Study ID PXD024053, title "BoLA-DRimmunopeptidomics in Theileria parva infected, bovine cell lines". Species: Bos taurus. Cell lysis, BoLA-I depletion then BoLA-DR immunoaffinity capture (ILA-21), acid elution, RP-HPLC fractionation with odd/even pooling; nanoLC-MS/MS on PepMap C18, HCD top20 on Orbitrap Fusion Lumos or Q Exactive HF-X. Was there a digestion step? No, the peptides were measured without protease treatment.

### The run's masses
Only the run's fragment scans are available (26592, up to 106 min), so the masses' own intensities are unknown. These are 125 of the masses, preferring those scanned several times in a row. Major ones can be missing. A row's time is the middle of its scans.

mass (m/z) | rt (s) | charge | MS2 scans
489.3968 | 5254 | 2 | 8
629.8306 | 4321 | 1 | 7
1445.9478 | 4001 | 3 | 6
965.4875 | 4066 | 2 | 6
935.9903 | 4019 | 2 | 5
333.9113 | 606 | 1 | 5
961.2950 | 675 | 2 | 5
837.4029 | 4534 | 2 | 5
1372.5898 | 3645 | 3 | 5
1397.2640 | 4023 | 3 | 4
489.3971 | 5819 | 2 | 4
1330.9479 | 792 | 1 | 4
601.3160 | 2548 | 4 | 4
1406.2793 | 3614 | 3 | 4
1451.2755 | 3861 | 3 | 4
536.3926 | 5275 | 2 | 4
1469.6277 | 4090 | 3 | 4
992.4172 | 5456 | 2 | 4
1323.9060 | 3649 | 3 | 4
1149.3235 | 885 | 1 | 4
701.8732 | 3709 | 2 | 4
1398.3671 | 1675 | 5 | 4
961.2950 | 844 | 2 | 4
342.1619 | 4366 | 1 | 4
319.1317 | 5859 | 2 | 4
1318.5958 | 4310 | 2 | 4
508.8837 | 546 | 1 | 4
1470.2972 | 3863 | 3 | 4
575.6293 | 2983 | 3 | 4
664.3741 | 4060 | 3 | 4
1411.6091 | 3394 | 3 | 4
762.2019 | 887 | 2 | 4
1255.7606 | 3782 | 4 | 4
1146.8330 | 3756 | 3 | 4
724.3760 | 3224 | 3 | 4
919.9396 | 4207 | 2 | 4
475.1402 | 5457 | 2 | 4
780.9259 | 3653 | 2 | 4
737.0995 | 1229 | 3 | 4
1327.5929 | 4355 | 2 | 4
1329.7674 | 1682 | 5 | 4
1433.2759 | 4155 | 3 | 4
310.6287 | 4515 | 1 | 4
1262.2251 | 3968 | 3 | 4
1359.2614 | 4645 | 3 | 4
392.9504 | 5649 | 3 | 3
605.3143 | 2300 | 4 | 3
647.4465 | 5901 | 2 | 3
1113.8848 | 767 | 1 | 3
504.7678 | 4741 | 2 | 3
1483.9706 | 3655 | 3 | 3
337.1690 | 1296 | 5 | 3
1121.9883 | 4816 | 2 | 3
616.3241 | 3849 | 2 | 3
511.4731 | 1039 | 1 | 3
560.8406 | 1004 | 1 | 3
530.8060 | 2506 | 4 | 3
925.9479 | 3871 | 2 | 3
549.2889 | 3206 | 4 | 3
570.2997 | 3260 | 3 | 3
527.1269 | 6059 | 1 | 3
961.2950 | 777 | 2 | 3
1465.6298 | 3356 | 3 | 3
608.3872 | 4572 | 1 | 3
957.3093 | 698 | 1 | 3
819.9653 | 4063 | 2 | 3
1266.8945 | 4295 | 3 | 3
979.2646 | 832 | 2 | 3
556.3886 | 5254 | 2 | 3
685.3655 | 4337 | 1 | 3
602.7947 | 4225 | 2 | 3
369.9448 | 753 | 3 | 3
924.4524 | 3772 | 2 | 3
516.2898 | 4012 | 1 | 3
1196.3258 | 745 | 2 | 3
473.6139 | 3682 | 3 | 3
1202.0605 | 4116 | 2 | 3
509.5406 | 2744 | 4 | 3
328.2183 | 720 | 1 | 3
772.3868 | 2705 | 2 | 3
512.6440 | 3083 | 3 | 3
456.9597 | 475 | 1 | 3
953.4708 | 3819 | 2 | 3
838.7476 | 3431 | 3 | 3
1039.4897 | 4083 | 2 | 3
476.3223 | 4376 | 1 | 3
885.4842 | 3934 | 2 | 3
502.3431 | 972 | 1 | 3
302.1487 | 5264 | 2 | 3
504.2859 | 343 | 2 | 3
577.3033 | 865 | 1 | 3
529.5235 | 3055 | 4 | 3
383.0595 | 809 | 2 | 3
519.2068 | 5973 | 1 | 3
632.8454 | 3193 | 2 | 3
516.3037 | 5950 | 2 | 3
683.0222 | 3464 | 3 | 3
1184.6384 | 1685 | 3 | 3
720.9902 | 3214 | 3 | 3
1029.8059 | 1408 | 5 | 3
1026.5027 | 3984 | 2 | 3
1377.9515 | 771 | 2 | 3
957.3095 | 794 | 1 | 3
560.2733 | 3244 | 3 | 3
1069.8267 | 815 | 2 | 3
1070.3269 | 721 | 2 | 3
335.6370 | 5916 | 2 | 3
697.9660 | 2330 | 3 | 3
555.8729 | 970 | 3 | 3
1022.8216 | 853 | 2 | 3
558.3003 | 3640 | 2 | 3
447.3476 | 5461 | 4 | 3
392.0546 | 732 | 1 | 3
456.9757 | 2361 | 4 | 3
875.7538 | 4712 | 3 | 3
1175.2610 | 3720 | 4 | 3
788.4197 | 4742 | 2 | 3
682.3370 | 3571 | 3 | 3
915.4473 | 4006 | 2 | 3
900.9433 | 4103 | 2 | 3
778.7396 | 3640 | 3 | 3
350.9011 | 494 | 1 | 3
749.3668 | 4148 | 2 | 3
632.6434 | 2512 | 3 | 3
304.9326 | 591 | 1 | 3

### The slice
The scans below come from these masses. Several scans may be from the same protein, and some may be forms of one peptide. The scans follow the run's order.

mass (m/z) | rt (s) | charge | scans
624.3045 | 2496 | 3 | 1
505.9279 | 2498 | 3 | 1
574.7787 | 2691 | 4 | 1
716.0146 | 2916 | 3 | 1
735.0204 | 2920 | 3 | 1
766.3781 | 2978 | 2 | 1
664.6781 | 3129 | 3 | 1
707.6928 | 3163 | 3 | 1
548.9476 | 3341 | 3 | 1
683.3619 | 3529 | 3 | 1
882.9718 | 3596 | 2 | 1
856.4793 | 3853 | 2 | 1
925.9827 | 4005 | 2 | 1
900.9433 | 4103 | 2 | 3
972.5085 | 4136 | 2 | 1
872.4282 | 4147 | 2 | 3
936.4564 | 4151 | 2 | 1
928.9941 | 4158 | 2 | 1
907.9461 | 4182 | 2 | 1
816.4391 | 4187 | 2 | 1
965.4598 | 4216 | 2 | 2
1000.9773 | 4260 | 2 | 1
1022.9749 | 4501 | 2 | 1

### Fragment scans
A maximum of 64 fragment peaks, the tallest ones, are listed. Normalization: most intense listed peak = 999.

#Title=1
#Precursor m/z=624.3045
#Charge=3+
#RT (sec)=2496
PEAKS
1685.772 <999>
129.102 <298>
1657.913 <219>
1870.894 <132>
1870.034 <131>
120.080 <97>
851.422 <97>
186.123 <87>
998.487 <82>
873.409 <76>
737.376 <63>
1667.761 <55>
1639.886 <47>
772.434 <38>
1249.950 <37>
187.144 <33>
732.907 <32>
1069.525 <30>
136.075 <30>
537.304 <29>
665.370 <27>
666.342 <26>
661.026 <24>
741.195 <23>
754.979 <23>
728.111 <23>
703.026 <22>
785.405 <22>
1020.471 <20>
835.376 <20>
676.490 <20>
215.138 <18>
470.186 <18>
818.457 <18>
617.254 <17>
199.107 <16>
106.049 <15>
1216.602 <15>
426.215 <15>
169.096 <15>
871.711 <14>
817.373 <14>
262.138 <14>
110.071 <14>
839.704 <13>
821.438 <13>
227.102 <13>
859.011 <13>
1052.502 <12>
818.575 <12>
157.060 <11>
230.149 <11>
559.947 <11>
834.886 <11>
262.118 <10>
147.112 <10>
Best candidate: GKPENEFAFNAEFKDK
How sure: confident, 99%
From: Inorganic pyrophosphatase (PPA1, P37980)
Peaks accounted for: 120.080 [imm F]; 129.102 [y1-18]; 147.112 [y1]; 169.096 [b2-17]; 186.123 [b2]; 199.107 [internal-PE-28]; 227.102 [internal-PE]; 262.118 [internal-FN]; 262.138 [y2]; 426.215 [y7(2+)]; 470.186 [internal-PENE]; 537.304 [y4]; 617.254 [internal-PENEF]; 666.342 [y5]; 737.376 [y6]; 834.886 [y14-17(2+)]; 851.422 [y7]; 873.409 [b8]; 998.487 [y8]; 1020.471 [b9]; 1052.502 [y9-17]; 1069.525 [y9]; 1216.602 [y10]; 1667.761 [y14-18]; 1685.772 [y14]; 1870.894 [parent]

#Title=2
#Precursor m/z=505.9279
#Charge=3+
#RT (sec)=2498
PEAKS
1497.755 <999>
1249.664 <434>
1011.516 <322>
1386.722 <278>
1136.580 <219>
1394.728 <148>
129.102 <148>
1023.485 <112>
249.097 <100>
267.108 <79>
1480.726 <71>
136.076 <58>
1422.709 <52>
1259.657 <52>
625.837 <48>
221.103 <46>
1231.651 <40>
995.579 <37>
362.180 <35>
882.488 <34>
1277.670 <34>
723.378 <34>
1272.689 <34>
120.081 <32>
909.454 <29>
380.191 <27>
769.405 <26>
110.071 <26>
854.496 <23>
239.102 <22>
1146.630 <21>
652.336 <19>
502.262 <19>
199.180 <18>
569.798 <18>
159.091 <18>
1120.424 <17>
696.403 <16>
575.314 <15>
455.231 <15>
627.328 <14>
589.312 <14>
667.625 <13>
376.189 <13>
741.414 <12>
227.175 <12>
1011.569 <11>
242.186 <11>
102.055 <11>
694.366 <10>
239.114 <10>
Best candidate: EHLLNWARKEYG
How sure: confident, 99%
From: Transforming growth factor beta receptor type 3 (TGFBR3, A0A3Q1M0W4)
Peaks accounted for: 102.055 [a1]; 110.071 [imm H]; 136.076 [imm Y]; 159.091 [imm W]; 199.180 [internal-LL-28]; 227.175 [internal-LL]; 239.102 [y2]; 239.114 [a2]; 249.097 [b2-18]; 267.108 [b2]; 362.180 [b3-18]; 380.191 [b3]; 455.231 [y7(2+)]; 502.262 [b8-17(2+)]; 589.312 [b5-18]; 652.336 [y5]; 723.378 [y6]; 909.454 [y7]; 1136.580 [y9]; 1231.651 [y10-18]; 1249.664 [y10]; 1259.657 [b10-18]; 1277.670 [b10]; 1386.722 [y11]

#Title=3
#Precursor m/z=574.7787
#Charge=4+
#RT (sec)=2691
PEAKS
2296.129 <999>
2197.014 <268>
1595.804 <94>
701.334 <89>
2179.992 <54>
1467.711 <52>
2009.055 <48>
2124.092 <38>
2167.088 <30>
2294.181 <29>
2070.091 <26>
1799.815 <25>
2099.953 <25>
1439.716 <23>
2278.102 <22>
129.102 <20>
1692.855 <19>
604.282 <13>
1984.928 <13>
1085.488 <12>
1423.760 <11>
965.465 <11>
Best candidate: VPDGKPENEFAFNAEFKDKN
How sure: probable, 90%
From: Inorganic pyrophosphatase (PPA1, P37980)
Peaks accounted for: 965.465 [y8]; 1799.815 [y15]; 1984.928 [y17]; 2099.953 [y18]; 2179.992 [y19-17]; 2197.014 [y19]
Probably co-isolated: GDDSRPGPWRPFVKPGGWRE (4+, m/z 574.79): 604.282 [y5]; 701.334 [y6]; 1467.711 [b13]; 1595.804 [b14]; 1692.855 [b15]; 2009.055 [y17]; 2124.092 [y18]

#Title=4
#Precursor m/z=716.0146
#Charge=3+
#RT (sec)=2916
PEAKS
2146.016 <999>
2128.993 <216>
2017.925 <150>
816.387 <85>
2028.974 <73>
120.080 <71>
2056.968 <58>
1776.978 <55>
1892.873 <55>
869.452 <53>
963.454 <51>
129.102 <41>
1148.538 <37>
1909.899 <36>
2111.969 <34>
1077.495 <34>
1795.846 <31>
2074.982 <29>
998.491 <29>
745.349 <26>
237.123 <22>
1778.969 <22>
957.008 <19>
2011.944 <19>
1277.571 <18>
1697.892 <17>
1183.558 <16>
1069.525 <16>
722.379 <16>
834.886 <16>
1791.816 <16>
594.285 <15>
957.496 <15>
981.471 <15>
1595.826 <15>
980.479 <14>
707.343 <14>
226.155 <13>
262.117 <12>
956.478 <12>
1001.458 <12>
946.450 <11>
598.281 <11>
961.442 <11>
Best candidate: KPENEFAFNAEFKDKNFA
How sure: confident, 99%
From: Inorganic pyrophosphatase (PPA1, P37980)
Peaks accounted for: 120.080 [imm F]; 226.155 [b2]; 237.123 [y2]; 594.285 [y5]; 598.281 [b5]; 722.379 [y6]; 745.349 [b6]; 816.387 [b7]; 869.452 [y7]; 946.450 [b16-18(2+)]; 963.454 [b8]; 980.479 [y8-18]; 981.471 [y8-17]; 998.491 [y8]; 1069.525 [y9]; 1077.495 [b9]; 1148.538 [b10]; 1183.558 [y10]; 1277.571 [b11]; 1791.816 [y15]; 1795.846 [b15]; 1892.873 [b16-17]; 1909.899 [b16]; 2017.925 [y17]; 2028.974 [a17]; 2056.968 [b17]; 2146.016 [parent]

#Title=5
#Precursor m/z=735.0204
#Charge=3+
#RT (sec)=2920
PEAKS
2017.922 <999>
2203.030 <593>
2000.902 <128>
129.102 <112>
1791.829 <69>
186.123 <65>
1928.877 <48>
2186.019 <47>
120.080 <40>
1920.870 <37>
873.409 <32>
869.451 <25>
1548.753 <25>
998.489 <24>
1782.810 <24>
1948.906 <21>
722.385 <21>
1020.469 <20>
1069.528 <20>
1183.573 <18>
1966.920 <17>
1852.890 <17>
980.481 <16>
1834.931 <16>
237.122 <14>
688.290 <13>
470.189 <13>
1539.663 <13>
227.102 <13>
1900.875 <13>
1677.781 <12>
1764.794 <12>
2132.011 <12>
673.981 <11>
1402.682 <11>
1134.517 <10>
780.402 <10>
Against scan 4, the neutral mass is about 57.02 Da heavier. Shared peaks include that scan's y2, y6, y7, y8, y9, y10, y15 and y17. Moved by the same mass: that scan's b7 to 873.409 (b8 here), b8 to 1020.469 (b9 here), b9 to 1134.517 (b10 here), b15 to 1852.890 (b16 here), b16 to 1966.920 (b17 here).
Best candidate: GKPENEFAFNAEFKDKNFA
How sure: confident, 99%
From: Inorganic pyrophosphatase (PPA1, P37980)
Peaks accounted for: 120.080 [imm F]; 186.123 [b2]; 227.102 [internal-PE]; 237.122 [y2]; 470.189 [internal-PENE]; 688.290 [internal-PENEFA]; 722.385 [y6]; 869.451 [y7]; 873.409 [b8]; 980.481 [y8-18]; 998.489 [y8]; 1020.469 [b9]; 1069.528 [y9]; 1134.517 [b10]; 1183.573 [y10]; 1548.753 [y13]; 1677.781 [y14]; 1791.829 [y15]; 1852.890 [b16]; 1920.870 [y16]; 1948.906 [b17-18]; 1966.920 [b17]; 2000.902 [y17-17]; 2017.922 [y17]; 2203.030 [parent]

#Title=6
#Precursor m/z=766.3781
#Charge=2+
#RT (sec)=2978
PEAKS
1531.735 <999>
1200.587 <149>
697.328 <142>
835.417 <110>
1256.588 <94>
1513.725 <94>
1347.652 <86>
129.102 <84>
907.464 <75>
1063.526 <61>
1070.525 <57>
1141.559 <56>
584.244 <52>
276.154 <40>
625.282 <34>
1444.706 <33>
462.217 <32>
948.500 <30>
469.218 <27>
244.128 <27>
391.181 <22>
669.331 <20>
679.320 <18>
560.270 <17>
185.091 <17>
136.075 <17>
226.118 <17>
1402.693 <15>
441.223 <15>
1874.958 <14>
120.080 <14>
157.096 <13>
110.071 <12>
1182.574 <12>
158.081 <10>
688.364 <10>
Best candidate: SPFHDIPIYADKE
How sure: confident, 99%
From: Inorganic pyrophosphatase (PPA1, P37980)
Peaks accounted for: 110.071 [imm H]; 120.080 [imm F]; 136.075 [imm Y]; 157.096 [a2]; 185.091 [b2]; 244.128 [internal-DK]; 276.154 [y2]; 391.181 [y3]; 441.223 [a4]; 462.217 [y4]; 469.218 [b4]; 560.270 [internal-PIYAD]; 584.244 [b5]; 625.282 [y5]; 669.331 [a6]; 679.320 [b6-18]; 688.364 [internal-PIYADK]; 697.328 [b6]; 835.417 [y7]; 907.464 [b8]; 948.500 [y8]; 1063.526 [y9]; 1070.525 [b9]; 1141.559 [b10]; 1182.574 [y10-18]; 1200.587 [y10]; 1256.588 [b11]; 1347.652 [y11]; 1444.706 [y12]; 1531.735 [parent]

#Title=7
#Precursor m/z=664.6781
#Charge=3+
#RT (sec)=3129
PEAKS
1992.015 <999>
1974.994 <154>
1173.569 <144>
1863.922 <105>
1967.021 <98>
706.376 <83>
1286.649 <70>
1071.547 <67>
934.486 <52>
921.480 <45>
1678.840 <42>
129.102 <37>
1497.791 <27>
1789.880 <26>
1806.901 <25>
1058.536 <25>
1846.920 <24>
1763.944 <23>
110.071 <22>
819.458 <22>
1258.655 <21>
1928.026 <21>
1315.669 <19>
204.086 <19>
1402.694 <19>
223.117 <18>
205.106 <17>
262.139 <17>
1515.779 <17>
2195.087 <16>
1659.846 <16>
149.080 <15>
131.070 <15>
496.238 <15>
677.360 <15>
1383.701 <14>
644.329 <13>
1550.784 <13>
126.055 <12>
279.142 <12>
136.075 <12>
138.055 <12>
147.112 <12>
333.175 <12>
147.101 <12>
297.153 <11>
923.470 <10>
Best candidate: KGQYISPFHDIPIYADK
How sure: confident, 99%
From: Inorganic pyrophosphatase (PPA1, P37980)
Peaks accounted for: 110.071 [imm H]; 129.102 [y1-18]; 136.075 [imm Y]; 147.112 [y1]; 149.080 [b3-17(2+)]; 262.139 [y2]; 297.153 [b3-17]; 333.175 [y3]; 496.238 [y4]; 677.360 [b6]; 706.376 [y6]; 819.458 [y7]; 921.480 [b8]; 934.486 [y8]; 1058.536 [b9]; 1071.547 [y9]; 1173.569 [b10]; 1258.655 [a11]; 1286.649 [b11]; 1315.669 [y11]; 1383.701 [b12]; 1402.694 [y12]; 1515.779 [y13]; 1659.846 [b14]; 1678.840 [y14]; 1789.880 [y15-17]; 1806.901 [y15]; 1863.922 [y16]; 1992.015 [parent]

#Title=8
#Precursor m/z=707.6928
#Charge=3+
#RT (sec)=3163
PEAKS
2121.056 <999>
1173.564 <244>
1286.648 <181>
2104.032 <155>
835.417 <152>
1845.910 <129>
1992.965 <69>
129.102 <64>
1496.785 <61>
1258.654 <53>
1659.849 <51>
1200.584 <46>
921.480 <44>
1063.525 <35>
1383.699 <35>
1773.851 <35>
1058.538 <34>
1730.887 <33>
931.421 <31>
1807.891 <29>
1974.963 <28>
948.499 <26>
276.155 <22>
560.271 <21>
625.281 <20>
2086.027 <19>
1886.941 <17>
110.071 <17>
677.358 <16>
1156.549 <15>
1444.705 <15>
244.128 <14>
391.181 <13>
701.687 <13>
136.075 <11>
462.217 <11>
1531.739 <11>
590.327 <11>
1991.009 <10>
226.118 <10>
Against scan 7, the neutral mass is about 129.04 Da heavier. Recurring here: that scan's b6, b8, b9, b10, b11, b12 and b14. Moved by the same mass: scan 7's y1 to 276.155 (y2 here), y2 to 391.181 (y3 here), y3 to 462.217 (y4 here), y4 to 625.281 (y5 here), y6 to 835.417 (y7 here).
Best candidate: KGQYISPFHDIPIYADKE
How sure: confident, 99%
From: Inorganic pyrophosphatase (PPA1, P37980)
Peaks accounted for: 110.071 [imm H]; 136.075 [imm Y]; 244.128 [internal-DK]; 276.155 [y2]; 391.181 [y3]; 462.217 [y4]; 560.271 [internal-PIYAD]; 590.327 [b5]; 625.281 [y5]; 677.358 [b6]; 701.687 [parent-18(3+)]; 835.417 [y7]; 921.480 [b8]; 948.499 [y8]; 1058.538 [b9]; 1063.525 [y9]; 1173.564 [b10]; 1200.584 [y10]; 1258.654 [a11]; 1286.648 [b11]; 1383.699 [b12]; 1444.705 [y12]; 1496.785 [b13]; 1531.739 [y13]; 1659.849 [b14]; 1730.887 [b15]; 1807.891 [y15]; 1845.910 [b16]; 1974.963 [y17-18]; 1992.965 [y17]; 2121.056 [parent]

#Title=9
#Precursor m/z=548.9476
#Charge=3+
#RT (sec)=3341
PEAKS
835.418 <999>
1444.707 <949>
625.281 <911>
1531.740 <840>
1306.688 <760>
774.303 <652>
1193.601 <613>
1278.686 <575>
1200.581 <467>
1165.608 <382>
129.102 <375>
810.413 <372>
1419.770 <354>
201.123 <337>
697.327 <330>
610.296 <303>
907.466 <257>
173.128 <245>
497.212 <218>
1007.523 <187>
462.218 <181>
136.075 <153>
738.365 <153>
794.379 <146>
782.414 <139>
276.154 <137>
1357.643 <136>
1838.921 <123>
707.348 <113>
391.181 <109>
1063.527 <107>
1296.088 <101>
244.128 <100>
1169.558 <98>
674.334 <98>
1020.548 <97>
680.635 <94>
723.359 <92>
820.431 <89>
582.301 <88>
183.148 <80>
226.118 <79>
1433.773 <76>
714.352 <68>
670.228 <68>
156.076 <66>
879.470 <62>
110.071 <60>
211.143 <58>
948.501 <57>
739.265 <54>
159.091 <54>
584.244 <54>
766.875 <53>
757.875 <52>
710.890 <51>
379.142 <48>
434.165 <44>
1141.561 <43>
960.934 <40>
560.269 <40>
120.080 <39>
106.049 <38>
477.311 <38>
Relative to scan 6, the neutral mass is about 113.08 Da heavier. Shared peaks include scan 6's y3, y4, y5, y7, y8, y9, y10 and y12. Moved by the same mass: scan 6's b4 to 582.301 (b5 here), b5 to 697.327 (b6 here), b6 to 810.413 (b7 here), b8 to 1020.548 (b9 here).
Best candidate: ISPFHDIPIYADKE
How sure: confident, 99%
From: Inorganic pyrophosphatase (PPA1, P37980)
Peaks accounted for: 110.071 [imm H]; 120.080 [imm F]; 136.075 [imm Y]; 173.128 [a2]; 183.148 [internal-IP-28]; 201.123 [b2]; 211.143 [internal-IP]; 244.128 [internal-DK]; 276.154 [y2]; 391.181 [y3]; 462.218 [y4]; 497.212 [internal-PFHD]; 560.269 [internal-PIYAD]; 582.301 [b5]; 610.296 [internal-PFHDI]; 625.281 [y5]; 674.334 [y11(2+)]; 697.327 [b6]; 707.348 [internal-PFHDIP]; 738.365 [y6]; 782.414 [a7]; 810.413 [b7]; 835.418 [y7]; 879.470 [a8]; 907.466 [b8]; 948.501 [y8]; 1020.548 [b9]; 1063.527 [y9]; 1165.608 [b10-18]; 1200.581 [y10]; 1444.707 [y12]; 1531.740 [y13]

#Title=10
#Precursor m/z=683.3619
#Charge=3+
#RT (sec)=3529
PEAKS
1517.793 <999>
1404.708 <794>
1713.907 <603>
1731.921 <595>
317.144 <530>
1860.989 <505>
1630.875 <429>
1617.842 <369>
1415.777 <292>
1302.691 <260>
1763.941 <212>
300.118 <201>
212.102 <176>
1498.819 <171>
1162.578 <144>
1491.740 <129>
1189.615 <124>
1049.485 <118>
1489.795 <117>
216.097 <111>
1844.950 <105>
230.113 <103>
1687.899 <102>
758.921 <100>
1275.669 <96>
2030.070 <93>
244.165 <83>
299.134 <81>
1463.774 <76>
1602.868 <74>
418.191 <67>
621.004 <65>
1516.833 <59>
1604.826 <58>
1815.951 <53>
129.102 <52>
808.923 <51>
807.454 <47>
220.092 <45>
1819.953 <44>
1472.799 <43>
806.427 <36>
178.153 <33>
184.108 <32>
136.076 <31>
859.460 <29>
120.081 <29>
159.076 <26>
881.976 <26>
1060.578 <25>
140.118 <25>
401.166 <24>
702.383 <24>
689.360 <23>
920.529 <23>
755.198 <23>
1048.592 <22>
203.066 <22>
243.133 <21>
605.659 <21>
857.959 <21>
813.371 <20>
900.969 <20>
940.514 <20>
Best candidate: SQPQDKEVHIIELITPNS
How sure: confident, 99%
From: Transforming growth factor beta receptor type 3 (TGFBR3, A0A3Q1M0W4)
Peaks accounted for: 184.108 [internal-PN-28]; 203.066 [y2-17]; 212.102 [internal-PN]; 216.097 [b2]; 220.092 [y2]; 243.133 [internal-IE]; 299.134 [y3-18]; 300.118 [y3-17]; 317.144 [y3]; 401.166 [y4-17]; 418.191 [y4]; 813.371 [b7]; 857.959 [b15-17(2+)]; 859.460 [y15-18(2+)]; 1162.578 [b10]; 1275.669 [b11]; 1404.708 [b12]; 1489.795 [a13]; 1517.793 [b13]; 1630.875 [b14]; 1713.907 [b15-18]; 1731.921 [b15]; 1815.951 [y16-17]

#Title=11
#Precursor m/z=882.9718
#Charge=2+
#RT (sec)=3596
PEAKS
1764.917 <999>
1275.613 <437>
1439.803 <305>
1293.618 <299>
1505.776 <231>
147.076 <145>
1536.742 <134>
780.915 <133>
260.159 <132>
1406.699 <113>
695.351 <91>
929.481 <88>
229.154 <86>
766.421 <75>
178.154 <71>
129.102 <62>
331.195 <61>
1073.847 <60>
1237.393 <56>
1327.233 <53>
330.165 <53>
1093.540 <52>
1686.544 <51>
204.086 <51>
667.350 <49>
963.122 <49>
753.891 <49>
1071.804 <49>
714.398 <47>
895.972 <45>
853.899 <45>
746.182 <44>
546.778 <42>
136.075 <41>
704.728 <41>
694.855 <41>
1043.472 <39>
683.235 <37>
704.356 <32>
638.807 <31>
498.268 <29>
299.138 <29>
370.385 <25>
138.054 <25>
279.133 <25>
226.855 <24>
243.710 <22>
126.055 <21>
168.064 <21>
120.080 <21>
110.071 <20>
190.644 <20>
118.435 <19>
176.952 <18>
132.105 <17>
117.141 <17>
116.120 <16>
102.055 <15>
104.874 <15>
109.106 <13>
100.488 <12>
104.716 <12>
Best candidate: RAAPDGVVYYNSIVIQ
How sure: confident, 99%
From: Transforming growth factor beta receptor type 3 (TGFBR3, A0A3Q1M0W4)
Peaks accounted for: 136.075 [imm Y]; 147.076 [y1]; 260.159 [y2]; 546.778 [b10(2+)]; 638.807 [b12-17(2+)]; 667.350 [b7]; 694.855 [b13-18(2+)]; 766.421 [b8]; 929.481 [b9]; 1275.613 [b12-18]; 1293.618 [b12]; 1406.699 [b13]; 1505.776 [b14]; 1764.917 [parent]

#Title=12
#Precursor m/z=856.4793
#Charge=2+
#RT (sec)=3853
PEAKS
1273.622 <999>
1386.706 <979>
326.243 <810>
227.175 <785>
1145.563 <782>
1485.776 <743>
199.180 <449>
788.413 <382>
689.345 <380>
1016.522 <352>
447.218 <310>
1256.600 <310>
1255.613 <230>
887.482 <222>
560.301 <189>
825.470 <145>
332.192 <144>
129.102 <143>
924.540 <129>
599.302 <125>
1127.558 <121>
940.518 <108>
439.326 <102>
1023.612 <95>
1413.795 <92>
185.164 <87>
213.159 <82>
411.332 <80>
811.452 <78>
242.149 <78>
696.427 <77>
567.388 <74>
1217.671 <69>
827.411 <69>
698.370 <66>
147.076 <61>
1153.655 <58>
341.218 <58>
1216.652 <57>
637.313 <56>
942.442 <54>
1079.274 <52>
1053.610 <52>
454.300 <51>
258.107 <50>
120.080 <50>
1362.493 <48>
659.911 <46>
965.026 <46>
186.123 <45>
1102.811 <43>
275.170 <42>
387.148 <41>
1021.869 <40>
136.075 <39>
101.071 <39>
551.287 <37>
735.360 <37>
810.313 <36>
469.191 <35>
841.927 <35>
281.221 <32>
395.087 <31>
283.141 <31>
Best candidate: LIVIQEEVVEIDGKQ
How sure: confident, 99%
From: Glycosylated integral membrane protein 1 (GINM1, Q2TBK6)
Peaks accounted for: 101.071 [imm Q]; 147.076 [y1]; 185.164 [internal-IV-28]; 186.123 [internal-GK]; 199.180 [a2]; 213.159 [internal-IV]; 227.175 [b2]; 242.149 [internal-IQ]; 258.107 [internal-QE]; 275.170 [y2]; 326.243 [b3]; 332.192 [y3]; 341.218 [internal-VIQ]; 387.148 [internal-QEE]; 411.332 [a4]; 439.326 [b4]; 447.218 [y4]; 454.300 [internal-IVIQ]; 560.301 [y5]; 567.388 [b5]; 637.313 [y11(2+)]; 689.345 [y6]; 696.427 [b6]; 788.413 [y7]; 825.470 [b7]; 887.482 [y8]; 924.540 [b8]; 1016.522 [y9]; 1023.612 [b9]; 1127.558 [y10-18]; 1145.563 [y10]; 1255.613 [y11-18]; 1256.600 [y11-17]; 1273.622 [y11]; 1386.706 [y12]; 1485.776 [y13]

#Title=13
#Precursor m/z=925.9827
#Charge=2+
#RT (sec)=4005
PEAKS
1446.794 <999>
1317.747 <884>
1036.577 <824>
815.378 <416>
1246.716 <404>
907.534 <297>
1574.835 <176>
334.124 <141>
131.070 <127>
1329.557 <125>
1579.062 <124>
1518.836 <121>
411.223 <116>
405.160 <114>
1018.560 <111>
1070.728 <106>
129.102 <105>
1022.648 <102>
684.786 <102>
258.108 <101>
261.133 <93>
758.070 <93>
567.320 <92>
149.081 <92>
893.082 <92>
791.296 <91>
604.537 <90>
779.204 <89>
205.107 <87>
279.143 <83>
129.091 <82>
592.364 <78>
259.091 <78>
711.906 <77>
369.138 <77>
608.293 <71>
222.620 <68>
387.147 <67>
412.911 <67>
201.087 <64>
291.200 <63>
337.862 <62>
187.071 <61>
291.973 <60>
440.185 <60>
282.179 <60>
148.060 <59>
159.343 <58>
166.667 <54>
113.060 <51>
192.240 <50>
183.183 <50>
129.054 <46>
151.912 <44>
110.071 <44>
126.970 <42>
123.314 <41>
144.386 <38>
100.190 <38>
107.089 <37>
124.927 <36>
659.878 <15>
Best candidate: EQFEAPLFSQLAKTLE
How sure: probable, 90%
From: HEAT repeat-containing protein 1 (HEATR1, F1MDU9)
Peaks accounted for: 148.060 [y1]; 201.087 [internal-EA]; 258.108 [b2]; 411.223 [internal-EAPL]; 815.378 [b7]; 1018.560 [y9-18]; 1036.577 [y9]; 1246.716 [y11]; 1317.747 [y12]; 1446.794 [y13]

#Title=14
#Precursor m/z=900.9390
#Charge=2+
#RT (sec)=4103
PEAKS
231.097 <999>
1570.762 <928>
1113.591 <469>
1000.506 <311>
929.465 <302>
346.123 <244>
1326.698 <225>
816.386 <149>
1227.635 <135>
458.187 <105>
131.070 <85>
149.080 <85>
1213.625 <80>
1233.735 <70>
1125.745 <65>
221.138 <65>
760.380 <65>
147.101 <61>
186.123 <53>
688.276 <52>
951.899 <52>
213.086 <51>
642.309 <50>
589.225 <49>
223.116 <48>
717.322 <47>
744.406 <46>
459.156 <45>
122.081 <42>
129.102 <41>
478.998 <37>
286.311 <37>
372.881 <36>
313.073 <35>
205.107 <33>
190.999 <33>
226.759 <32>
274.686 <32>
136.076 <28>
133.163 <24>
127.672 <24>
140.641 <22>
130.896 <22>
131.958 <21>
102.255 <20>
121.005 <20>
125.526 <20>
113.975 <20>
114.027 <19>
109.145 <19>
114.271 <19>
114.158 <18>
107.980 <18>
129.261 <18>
Best candidate: GETDWKVIAINVEDPD
How sure: confident, 99%
From: Inorganic pyrophosphatase (PPA1, P37980)
Peaks accounted for: 213.086 [y2-18]; 231.097 [y2]; 346.123 [y3]; 458.187 [internal-NVED]; 589.225 [b5]; 688.276 [y6]; 717.322 [b6]; 816.386 [b7]; 929.465 [b8]; 1000.506 [b9]; 1113.591 [b10]; 1227.635 [b11]; 1326.698 [b12]; 1570.762 [b14]

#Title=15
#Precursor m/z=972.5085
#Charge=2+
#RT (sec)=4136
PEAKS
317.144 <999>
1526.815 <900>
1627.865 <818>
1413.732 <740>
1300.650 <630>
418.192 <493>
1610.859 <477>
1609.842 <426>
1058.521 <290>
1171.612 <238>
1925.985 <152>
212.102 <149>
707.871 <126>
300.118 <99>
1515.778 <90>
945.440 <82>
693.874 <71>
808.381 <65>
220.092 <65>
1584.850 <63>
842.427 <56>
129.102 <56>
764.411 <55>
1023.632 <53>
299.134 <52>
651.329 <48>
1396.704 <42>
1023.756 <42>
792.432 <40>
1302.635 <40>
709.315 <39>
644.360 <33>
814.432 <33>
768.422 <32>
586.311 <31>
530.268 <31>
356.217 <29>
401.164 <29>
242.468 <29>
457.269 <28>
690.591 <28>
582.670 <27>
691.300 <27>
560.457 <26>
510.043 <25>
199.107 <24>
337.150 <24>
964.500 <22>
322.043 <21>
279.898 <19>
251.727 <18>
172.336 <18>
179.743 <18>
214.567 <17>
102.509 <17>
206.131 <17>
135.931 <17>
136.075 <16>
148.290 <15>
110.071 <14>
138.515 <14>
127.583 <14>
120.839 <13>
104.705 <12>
Compared with scan 10, this peptide measures about 104.06 Da lighter. The peaks in common include scan 10's y2, y3 and y4. Moved by the same mass: scan 10's b7 to 709.315 (b6 here), b10 to 1058.521 (b9 here), b11 to 1171.612 (b10 here), b12 to 1300.650 (b11 here), b13 to 1413.732 (b12 here).
Best candidate: (pyro)-QPQDKEVHIIELITPNS
How sure: confident, 99%
From: Transforming growth factor beta receptor type 3 (TGFBR3, A0A3Q1M0W4)
Peaks accounted for: 110.071 [imm H]; 199.107 [internal-TP]; 212.102 [internal-PN]; 220.092 [y2]; 299.134 [y3-18]; 300.118 [y3-17]; 317.144 [y3]; 337.150 [b3]; 356.217 [internal-IIE]; 401.164 [y4-17]; 418.192 [y4]; 586.311 [b10(2+)]; 644.360 [y6]; 691.300 [b6-18]; 709.315 [b6]; 808.381 [b7]; 814.432 [b14(2+)]; 945.440 [b8]; 1058.521 [b9]; 1171.612 [b10]; 1300.650 [b11]; 1396.704 [b12-17]; 1413.732 [b12]; 1526.815 [b13]; 1609.842 [b14-18]; 1610.859 [b14-18+i]; 1627.865 [b14]

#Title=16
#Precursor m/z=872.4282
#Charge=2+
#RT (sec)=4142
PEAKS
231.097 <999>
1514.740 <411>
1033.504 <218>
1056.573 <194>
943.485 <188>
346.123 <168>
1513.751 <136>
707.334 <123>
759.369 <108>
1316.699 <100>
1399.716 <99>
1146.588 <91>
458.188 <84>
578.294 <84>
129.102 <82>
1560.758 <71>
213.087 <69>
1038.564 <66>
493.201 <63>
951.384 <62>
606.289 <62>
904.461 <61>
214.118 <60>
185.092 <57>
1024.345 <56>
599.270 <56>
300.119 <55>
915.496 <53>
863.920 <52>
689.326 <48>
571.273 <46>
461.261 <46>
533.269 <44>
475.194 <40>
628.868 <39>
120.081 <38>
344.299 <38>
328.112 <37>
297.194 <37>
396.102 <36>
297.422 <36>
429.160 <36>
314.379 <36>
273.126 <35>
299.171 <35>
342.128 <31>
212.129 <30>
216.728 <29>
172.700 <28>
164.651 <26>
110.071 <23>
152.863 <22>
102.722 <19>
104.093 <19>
Compared with scan 14, this peptide measures about 57.02 Da lighter. Shifted by that mass: scan 14's b7 to 759.369 (b6 here), b9 to 943.485 (b8 here), b10 to 1056.573 (b9 here), b14 to 1513.751 (b13 here).
Best candidate: ETDWKVIAINVEDPD
How sure: probable, 90%
From: Inorganic pyrophosphatase (PPA1, P37980)
Peaks accounted for: 213.087 [b2-18]; 214.118 [internal-NV]; 231.097 [b2]; 299.171 [internal-AIN]; 328.112 [b3-18]; 342.128 [internal-EDP]; 346.123 [b3]; 458.188 [internal-NVED]; 759.369 [b6]; 915.496 [a8]; 943.485 [b8]; 1038.564 [b9-18]; 1056.573 [b9]; 1513.751 [b13]

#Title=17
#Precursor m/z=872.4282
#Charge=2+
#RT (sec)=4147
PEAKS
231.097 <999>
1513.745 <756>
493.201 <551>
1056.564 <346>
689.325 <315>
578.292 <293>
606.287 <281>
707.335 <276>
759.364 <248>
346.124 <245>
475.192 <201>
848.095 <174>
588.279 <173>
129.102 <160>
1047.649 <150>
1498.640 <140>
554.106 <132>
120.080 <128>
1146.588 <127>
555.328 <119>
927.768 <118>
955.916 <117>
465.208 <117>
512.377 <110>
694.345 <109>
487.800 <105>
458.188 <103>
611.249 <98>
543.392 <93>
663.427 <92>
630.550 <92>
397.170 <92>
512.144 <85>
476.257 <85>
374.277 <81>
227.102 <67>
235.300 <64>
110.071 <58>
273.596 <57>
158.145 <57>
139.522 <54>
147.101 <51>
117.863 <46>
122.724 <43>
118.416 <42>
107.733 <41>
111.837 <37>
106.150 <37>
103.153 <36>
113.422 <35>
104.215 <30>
Same precursor as scan 16 and at about the same time. Shared peaks include that scan's b2, b3, b6, b9 and b13.
Best candidate: ETDWKVIAINVEDPD
How sure: probable, 90%
From: Inorganic pyrophosphatase (PPA1, P37980)
Peaks accounted for: 231.097 [b2]; 346.124 [b3]; 458.188 [internal-NVED]; 759.364 [b6]; 1056.564 [b9]; 1513.745 [b13]

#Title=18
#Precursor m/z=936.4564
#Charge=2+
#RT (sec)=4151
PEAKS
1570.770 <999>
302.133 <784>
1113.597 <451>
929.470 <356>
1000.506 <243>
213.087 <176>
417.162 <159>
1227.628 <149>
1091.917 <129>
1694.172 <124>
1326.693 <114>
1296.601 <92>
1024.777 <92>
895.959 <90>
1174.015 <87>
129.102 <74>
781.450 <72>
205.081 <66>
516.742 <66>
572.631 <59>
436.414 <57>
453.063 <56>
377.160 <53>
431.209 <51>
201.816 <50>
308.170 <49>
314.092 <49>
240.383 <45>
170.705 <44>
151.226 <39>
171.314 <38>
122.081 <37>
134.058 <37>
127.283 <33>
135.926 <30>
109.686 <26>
Against scan 14, the neutral mass is about 71.03 Da heavier. The peaks in common include that scan's b8, b9, b10, b11, b12 and b14. Moved by the same mass: scan 14's y2 to 302.133 (y3 here), y3 to 417.162 (y4 here).
Best candidate: GETDWKVIAINVEDPDA
How sure: confident, 99%
From: Inorganic pyrophosphatase (PPA1, P37980)
Peaks accounted for: 205.081 [y2]; 213.087 [internal-DP]; 302.133 [y3]; 417.162 [y4]; 929.470 [b8]; 1000.506 [b9]; 1113.597 [b10]; 1227.628 [b11]; 1326.693 [b12]; 1570.770 [b14]

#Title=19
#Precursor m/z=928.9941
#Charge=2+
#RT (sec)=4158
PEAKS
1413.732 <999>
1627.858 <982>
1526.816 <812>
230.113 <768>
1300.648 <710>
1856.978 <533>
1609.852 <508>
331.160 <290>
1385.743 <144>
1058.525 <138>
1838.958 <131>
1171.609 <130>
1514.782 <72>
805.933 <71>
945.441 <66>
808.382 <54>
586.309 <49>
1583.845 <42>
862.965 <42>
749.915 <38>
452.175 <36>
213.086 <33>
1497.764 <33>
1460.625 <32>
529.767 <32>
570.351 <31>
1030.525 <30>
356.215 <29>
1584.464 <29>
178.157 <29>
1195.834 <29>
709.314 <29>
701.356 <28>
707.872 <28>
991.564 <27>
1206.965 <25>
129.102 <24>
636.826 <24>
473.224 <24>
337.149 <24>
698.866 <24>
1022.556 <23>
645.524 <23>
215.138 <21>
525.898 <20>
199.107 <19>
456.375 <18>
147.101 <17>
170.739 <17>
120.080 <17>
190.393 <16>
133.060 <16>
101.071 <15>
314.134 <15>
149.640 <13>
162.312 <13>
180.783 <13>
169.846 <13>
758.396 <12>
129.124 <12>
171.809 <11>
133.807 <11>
Compared with scan 15, the neutral mass is about 87.03 Da lighter. Shared peaks include that scan's b8, b9, b10, b10(2+), b11, b12, b13 and b14. Moved by the same mass: that scan's y2 to 133.060 (y1 here), y3 to 230.113 (y2 here), y4 to 331.160 (y3 here).
Best candidate: (pyro)-QPQDKEVHIIELITPN
How sure: confident, 99%
From: Transforming growth factor beta receptor type 3 (TGFBR3, A0A3Q1M0W4)
Peaks accounted for: 101.071 [imm Q]; 133.060 [y1]; 199.107 [internal-TP]; 213.086 [y2-17]; 215.138 [internal-IT]; 230.113 [y2]; 314.134 [y3-17]; 331.160 [y3]; 337.149 [b3]; 356.215 [internal-IIE]; 452.175 [b4]; 473.224 [b8(2+)]; 529.767 [b9(2+)]; 586.309 [b10(2+)]; 709.314 [b6]; 808.382 [b7]; 862.965 [b15(2+)]; 945.441 [b8]; 1030.525 [a9]; 1058.525 [b9]; 1171.609 [b10]; 1300.648 [b11]; 1385.743 [a12]; 1413.732 [b12]; 1526.816 [b13]; 1609.852 [b14-18]; 1627.858 [b14]; 1856.978 [parent]

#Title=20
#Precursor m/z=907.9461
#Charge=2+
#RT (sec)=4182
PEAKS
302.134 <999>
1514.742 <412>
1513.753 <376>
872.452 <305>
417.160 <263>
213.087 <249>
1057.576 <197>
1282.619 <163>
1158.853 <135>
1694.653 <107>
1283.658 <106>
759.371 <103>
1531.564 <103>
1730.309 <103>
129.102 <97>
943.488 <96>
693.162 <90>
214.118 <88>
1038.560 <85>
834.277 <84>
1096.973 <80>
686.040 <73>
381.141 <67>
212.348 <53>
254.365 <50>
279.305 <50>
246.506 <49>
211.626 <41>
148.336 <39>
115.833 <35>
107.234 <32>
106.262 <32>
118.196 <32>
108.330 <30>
Compared with scan 18, the neutral mass is about 57.02 Da lighter. The peaks in common include scan 18's y3 and y4. Moved by the same mass: that scan's b8 to 872.452 (b7 here), b9 to 943.488 (b8 here), b14 to 1513.753 (b13 here).
Best candidate: ETDWKVIAINVEDPDA
How sure: probable, 90%
From: Inorganic pyrophosphatase (PPA1, P37980)
Peaks accounted for: 213.087 [b2-18]; 214.118 [internal-NV]; 302.134 [y3]; 417.160 [y4]; 759.371 [b6]; 872.452 [b7]; 943.488 [b8]; 1038.560 [b9-18]; 1513.753 [b13]

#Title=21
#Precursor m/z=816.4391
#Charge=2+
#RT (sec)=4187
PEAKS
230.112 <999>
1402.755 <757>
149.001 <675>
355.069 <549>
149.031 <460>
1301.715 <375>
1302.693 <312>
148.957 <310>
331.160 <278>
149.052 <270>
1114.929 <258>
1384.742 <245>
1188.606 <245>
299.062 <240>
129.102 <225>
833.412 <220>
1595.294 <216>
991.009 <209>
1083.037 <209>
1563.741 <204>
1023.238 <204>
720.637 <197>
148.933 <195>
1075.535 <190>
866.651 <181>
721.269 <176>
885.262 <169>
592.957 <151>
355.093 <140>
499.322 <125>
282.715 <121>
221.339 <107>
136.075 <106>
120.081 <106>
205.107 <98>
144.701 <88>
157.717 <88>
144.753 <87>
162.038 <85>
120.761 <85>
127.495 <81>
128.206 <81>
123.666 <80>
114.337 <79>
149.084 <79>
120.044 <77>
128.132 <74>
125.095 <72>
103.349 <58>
Against scan 19, this peptide measures about 225.11 Da lighter. Recurring here: scan 19's y2 and y3. Moved by the same mass: scan 19's b9 to 833.412 (b7 here), b11 to 1075.535 (b9 here), b12 to 1188.606 (b10 here), b13 to 1301.715 (b11 here), b14 to 1402.755 (b12 here).
Best candidate: (pyro)-QDKEVHIIELITPN
How sure: probable, 90%
From: Transforming growth factor beta receptor type 3 (TGFBR3, A0A3Q1M0W4)
Peaks accounted for: 230.112 [y2]; 331.160 [y3]; 833.412 [b7]; 1075.535 [b9]; 1188.606 [b10]; 1301.715 [b11]; 1384.742 [b12-18]; 1402.755 [b12]

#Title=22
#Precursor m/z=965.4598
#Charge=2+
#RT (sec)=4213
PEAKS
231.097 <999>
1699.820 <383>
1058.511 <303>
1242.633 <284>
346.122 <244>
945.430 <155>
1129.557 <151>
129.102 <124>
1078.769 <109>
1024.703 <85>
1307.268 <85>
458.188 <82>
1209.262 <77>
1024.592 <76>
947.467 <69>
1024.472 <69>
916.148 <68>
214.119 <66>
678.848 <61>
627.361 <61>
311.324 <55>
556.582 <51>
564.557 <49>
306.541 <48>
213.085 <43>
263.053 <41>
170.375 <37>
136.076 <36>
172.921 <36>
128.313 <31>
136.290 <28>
Against scan 14, the neutral mass is about 129.04 Da heavier. Shared peaks include scan 14's y2 and y3. Shifted by that mass: that scan's b7 to 945.430 (b8 here), b8 to 1058.511 (b9 here), b9 to 1129.557 (b10 here), b10 to 1242.633 (b11 here), b14 to 1699.820 (b15 here).
Best candidate: EGETDWKVIAINVEDPD
How sure: probable, 90%
From: Inorganic pyrophosphatase (PPA1, P37980)
Peaks accounted for: 213.085 [y2-18]; 214.119 [internal-NV]; 231.097 [y2]; 346.122 [y3]; 458.188 [internal-NVED]; 678.848 [b12(2+)]; 945.430 [b8]; 1058.511 [b9]; 1129.557 [b10]; 1242.633 [b11]; 1699.820 [b15]

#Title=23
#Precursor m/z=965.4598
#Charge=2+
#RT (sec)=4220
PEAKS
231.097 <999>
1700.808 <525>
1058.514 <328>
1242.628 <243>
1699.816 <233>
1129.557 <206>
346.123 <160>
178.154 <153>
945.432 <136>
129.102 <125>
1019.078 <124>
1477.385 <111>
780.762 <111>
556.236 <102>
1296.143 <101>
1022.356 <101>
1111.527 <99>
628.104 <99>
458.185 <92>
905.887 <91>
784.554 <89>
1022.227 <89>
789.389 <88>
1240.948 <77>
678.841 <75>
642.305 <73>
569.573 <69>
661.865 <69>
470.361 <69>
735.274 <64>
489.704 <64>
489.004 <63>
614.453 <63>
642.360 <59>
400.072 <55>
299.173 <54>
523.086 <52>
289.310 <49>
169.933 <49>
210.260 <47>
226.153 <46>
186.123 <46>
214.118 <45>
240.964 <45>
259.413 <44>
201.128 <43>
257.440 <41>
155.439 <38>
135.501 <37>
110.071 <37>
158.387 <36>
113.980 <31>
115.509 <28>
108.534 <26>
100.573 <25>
The same precursor as scan 22 and at about the same time. The peaks in common include scan 22's b8, b9, b10, b11, b12(2+), b15, y2 and y3.
Best candidate: EGETDWKVIAINVEDPD
How sure: probable, 90%
From: Inorganic pyrophosphatase (PPA1, P37980)
Peaks accounted for: 186.123 [internal-NV-28]; 214.118 [internal-NV]; 231.097 [y2]; 299.173 [internal-AIN]; 346.123 [y3]; 458.185 [internal-NVED]; 678.841 [b12(2+)]; 945.432 [b8]; 1058.514 [b9]; 1111.527 [b10-18]; 1129.557 [b10]; 1242.628 [b11]; 1699.816 [b15]

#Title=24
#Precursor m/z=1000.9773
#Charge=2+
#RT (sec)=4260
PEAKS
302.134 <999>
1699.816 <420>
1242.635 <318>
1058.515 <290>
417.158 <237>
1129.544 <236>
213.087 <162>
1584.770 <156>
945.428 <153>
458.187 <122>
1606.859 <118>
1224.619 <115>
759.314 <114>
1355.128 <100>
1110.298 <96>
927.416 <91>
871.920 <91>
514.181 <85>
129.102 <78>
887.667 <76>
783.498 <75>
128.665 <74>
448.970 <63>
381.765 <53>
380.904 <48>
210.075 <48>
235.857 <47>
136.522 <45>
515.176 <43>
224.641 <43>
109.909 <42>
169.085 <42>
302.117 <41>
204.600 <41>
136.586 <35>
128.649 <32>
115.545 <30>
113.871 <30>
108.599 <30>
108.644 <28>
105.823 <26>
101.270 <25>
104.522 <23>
Compared with scan 22, this peptide measures about 71.04 Da heavier. Shared peaks include that scan's b8, b9, b10, b11 and b15. Moved by the same mass: that scan's y2 to 302.134 (y3 here).
Best candidate: EGETDWKVIAINVEDPDA
How sure: probable, 90%
From: Inorganic pyrophosphatase (PPA1, P37980)
Peaks accounted for: 213.087 [internal-DP]; 302.134 [y3]; 417.158 [b4]; 458.187 [internal-NVED]; 514.181 [b5-18]; 759.314 [y7]; 927.416 [b8-18]; 945.428 [b8]; 1058.515 [b9]; 1129.544 [b10]; 1224.619 [b11-18]; 1242.635 [b11]; 1584.770 [b14]; 1699.816 [b15]

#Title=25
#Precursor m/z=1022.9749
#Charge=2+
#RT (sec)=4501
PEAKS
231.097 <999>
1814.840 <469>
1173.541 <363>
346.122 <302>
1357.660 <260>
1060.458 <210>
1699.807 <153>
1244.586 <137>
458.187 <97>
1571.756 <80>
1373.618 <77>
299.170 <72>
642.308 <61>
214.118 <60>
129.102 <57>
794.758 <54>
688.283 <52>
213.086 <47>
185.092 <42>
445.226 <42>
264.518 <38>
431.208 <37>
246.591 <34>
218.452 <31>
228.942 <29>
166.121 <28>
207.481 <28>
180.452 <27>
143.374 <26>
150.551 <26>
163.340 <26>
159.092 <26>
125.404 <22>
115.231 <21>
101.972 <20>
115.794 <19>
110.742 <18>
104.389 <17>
Relative to scan 22, this peptide measures about 115.03 Da heavier. Shared peaks include scan 22's y2 and y3. Moved by the same mass: scan 22's b8 to 1060.458 (b9 here), b9 to 1173.541 (b10 here), b10 to 1244.586 (b11 here), b11 to 1357.660 (b12 here), b15 to 1814.840 (b16 here).
Best candidate: DEGETDWKVIAINVEDPD
How sure: probable, 90%
From: Inorganic pyrophosphatase (PPA1, P37980)
Peaks accounted for: 159.092 [imm W]; 213.086 [y2-18]; 214.118 [internal-NV]; 231.097 [y2]; 299.170 [internal-AIN]; 346.122 [y3]; 458.187 [internal-NVED]; 688.283 [y6]; 1060.458 [b9]; 1173.541 [b10]; 1244.586 [b11]; 1357.660 [b12]; 1699.807 [b15]; 1814.840 [b16]

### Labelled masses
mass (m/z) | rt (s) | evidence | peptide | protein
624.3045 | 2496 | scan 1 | GKPENEFAFNAEFKDK | PPA1
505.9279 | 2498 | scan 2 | EHLLNWARKEYG | TGFBR3
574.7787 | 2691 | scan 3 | VPDGKPENEFAFNAEFKDKN | PPA1
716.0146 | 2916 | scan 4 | KPENEFAFNAEFKDKNFA | PPA1
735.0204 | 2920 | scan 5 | GKPENEFAFNAEFKDKNFA | PPA1
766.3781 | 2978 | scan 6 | SPFHDIPIYADKE | PPA1
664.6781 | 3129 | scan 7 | KGQYISPFHDIPIYADK | PPA1
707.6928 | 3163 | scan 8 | KGQYISPFHDIPIYADKE | PPA1
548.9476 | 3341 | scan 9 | ISPFHDIPIYADKE | PPA1
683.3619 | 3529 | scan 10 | SQPQDKEVHIIELITPNS | TGFBR3
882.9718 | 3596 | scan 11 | RAAPDGVVYYNSIVIQ | TGFBR3
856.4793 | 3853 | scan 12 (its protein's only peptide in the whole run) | LIVIQEEVVEIDGKQ | GINM1 (rests on one peptide)
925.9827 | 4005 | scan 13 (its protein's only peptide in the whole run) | EQFEAPLFSQLAKTLE | HEATR1 (rests on one peptide)
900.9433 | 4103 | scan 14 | GETDWKVIAINVEDPD | PPA1
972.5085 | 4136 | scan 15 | (pyro)-QPQDKEVHIIELITPNS | TGFBR3
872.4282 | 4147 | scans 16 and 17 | ETDWKVIAINVEDPD | PPA1
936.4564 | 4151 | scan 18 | GETDWKVIAINVEDPDA | PPA1
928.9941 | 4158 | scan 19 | (pyro)-QPQDKEVHIIELITPN | TGFBR3
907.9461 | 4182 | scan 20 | ETDWKVIAINVEDPDA | PPA1
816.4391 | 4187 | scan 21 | (pyro)-QDKEVHIIELITPN | TGFBR3
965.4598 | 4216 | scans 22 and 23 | EGETDWKVIAINVEDPD | PPA1
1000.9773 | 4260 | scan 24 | EGETDWKVIAINVEDPDA | PPA1
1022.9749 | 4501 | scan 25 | DEGETDWKVIAINVEDPD | PPA1

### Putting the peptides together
- Scans 1, 3, 4, 5, 6, 7, 8, 9, 14, 16, 17, 18, 20, 22, 23, 24 and 25: 15 peptides of Inorganic pyrophosphatase (PPA1, P37980). These scans cover residues 25-42, 148-166 and 195-216 of its 289 residues.
- Scans 2, 10, 11, 15, 19 and 21: 6 peptides of Transforming growth factor beta receptor type 3 (TGFBR3, A0A3Q1M0W4). These scans cover residues 171-182, 238-255 and 522-537 of its 862 residues.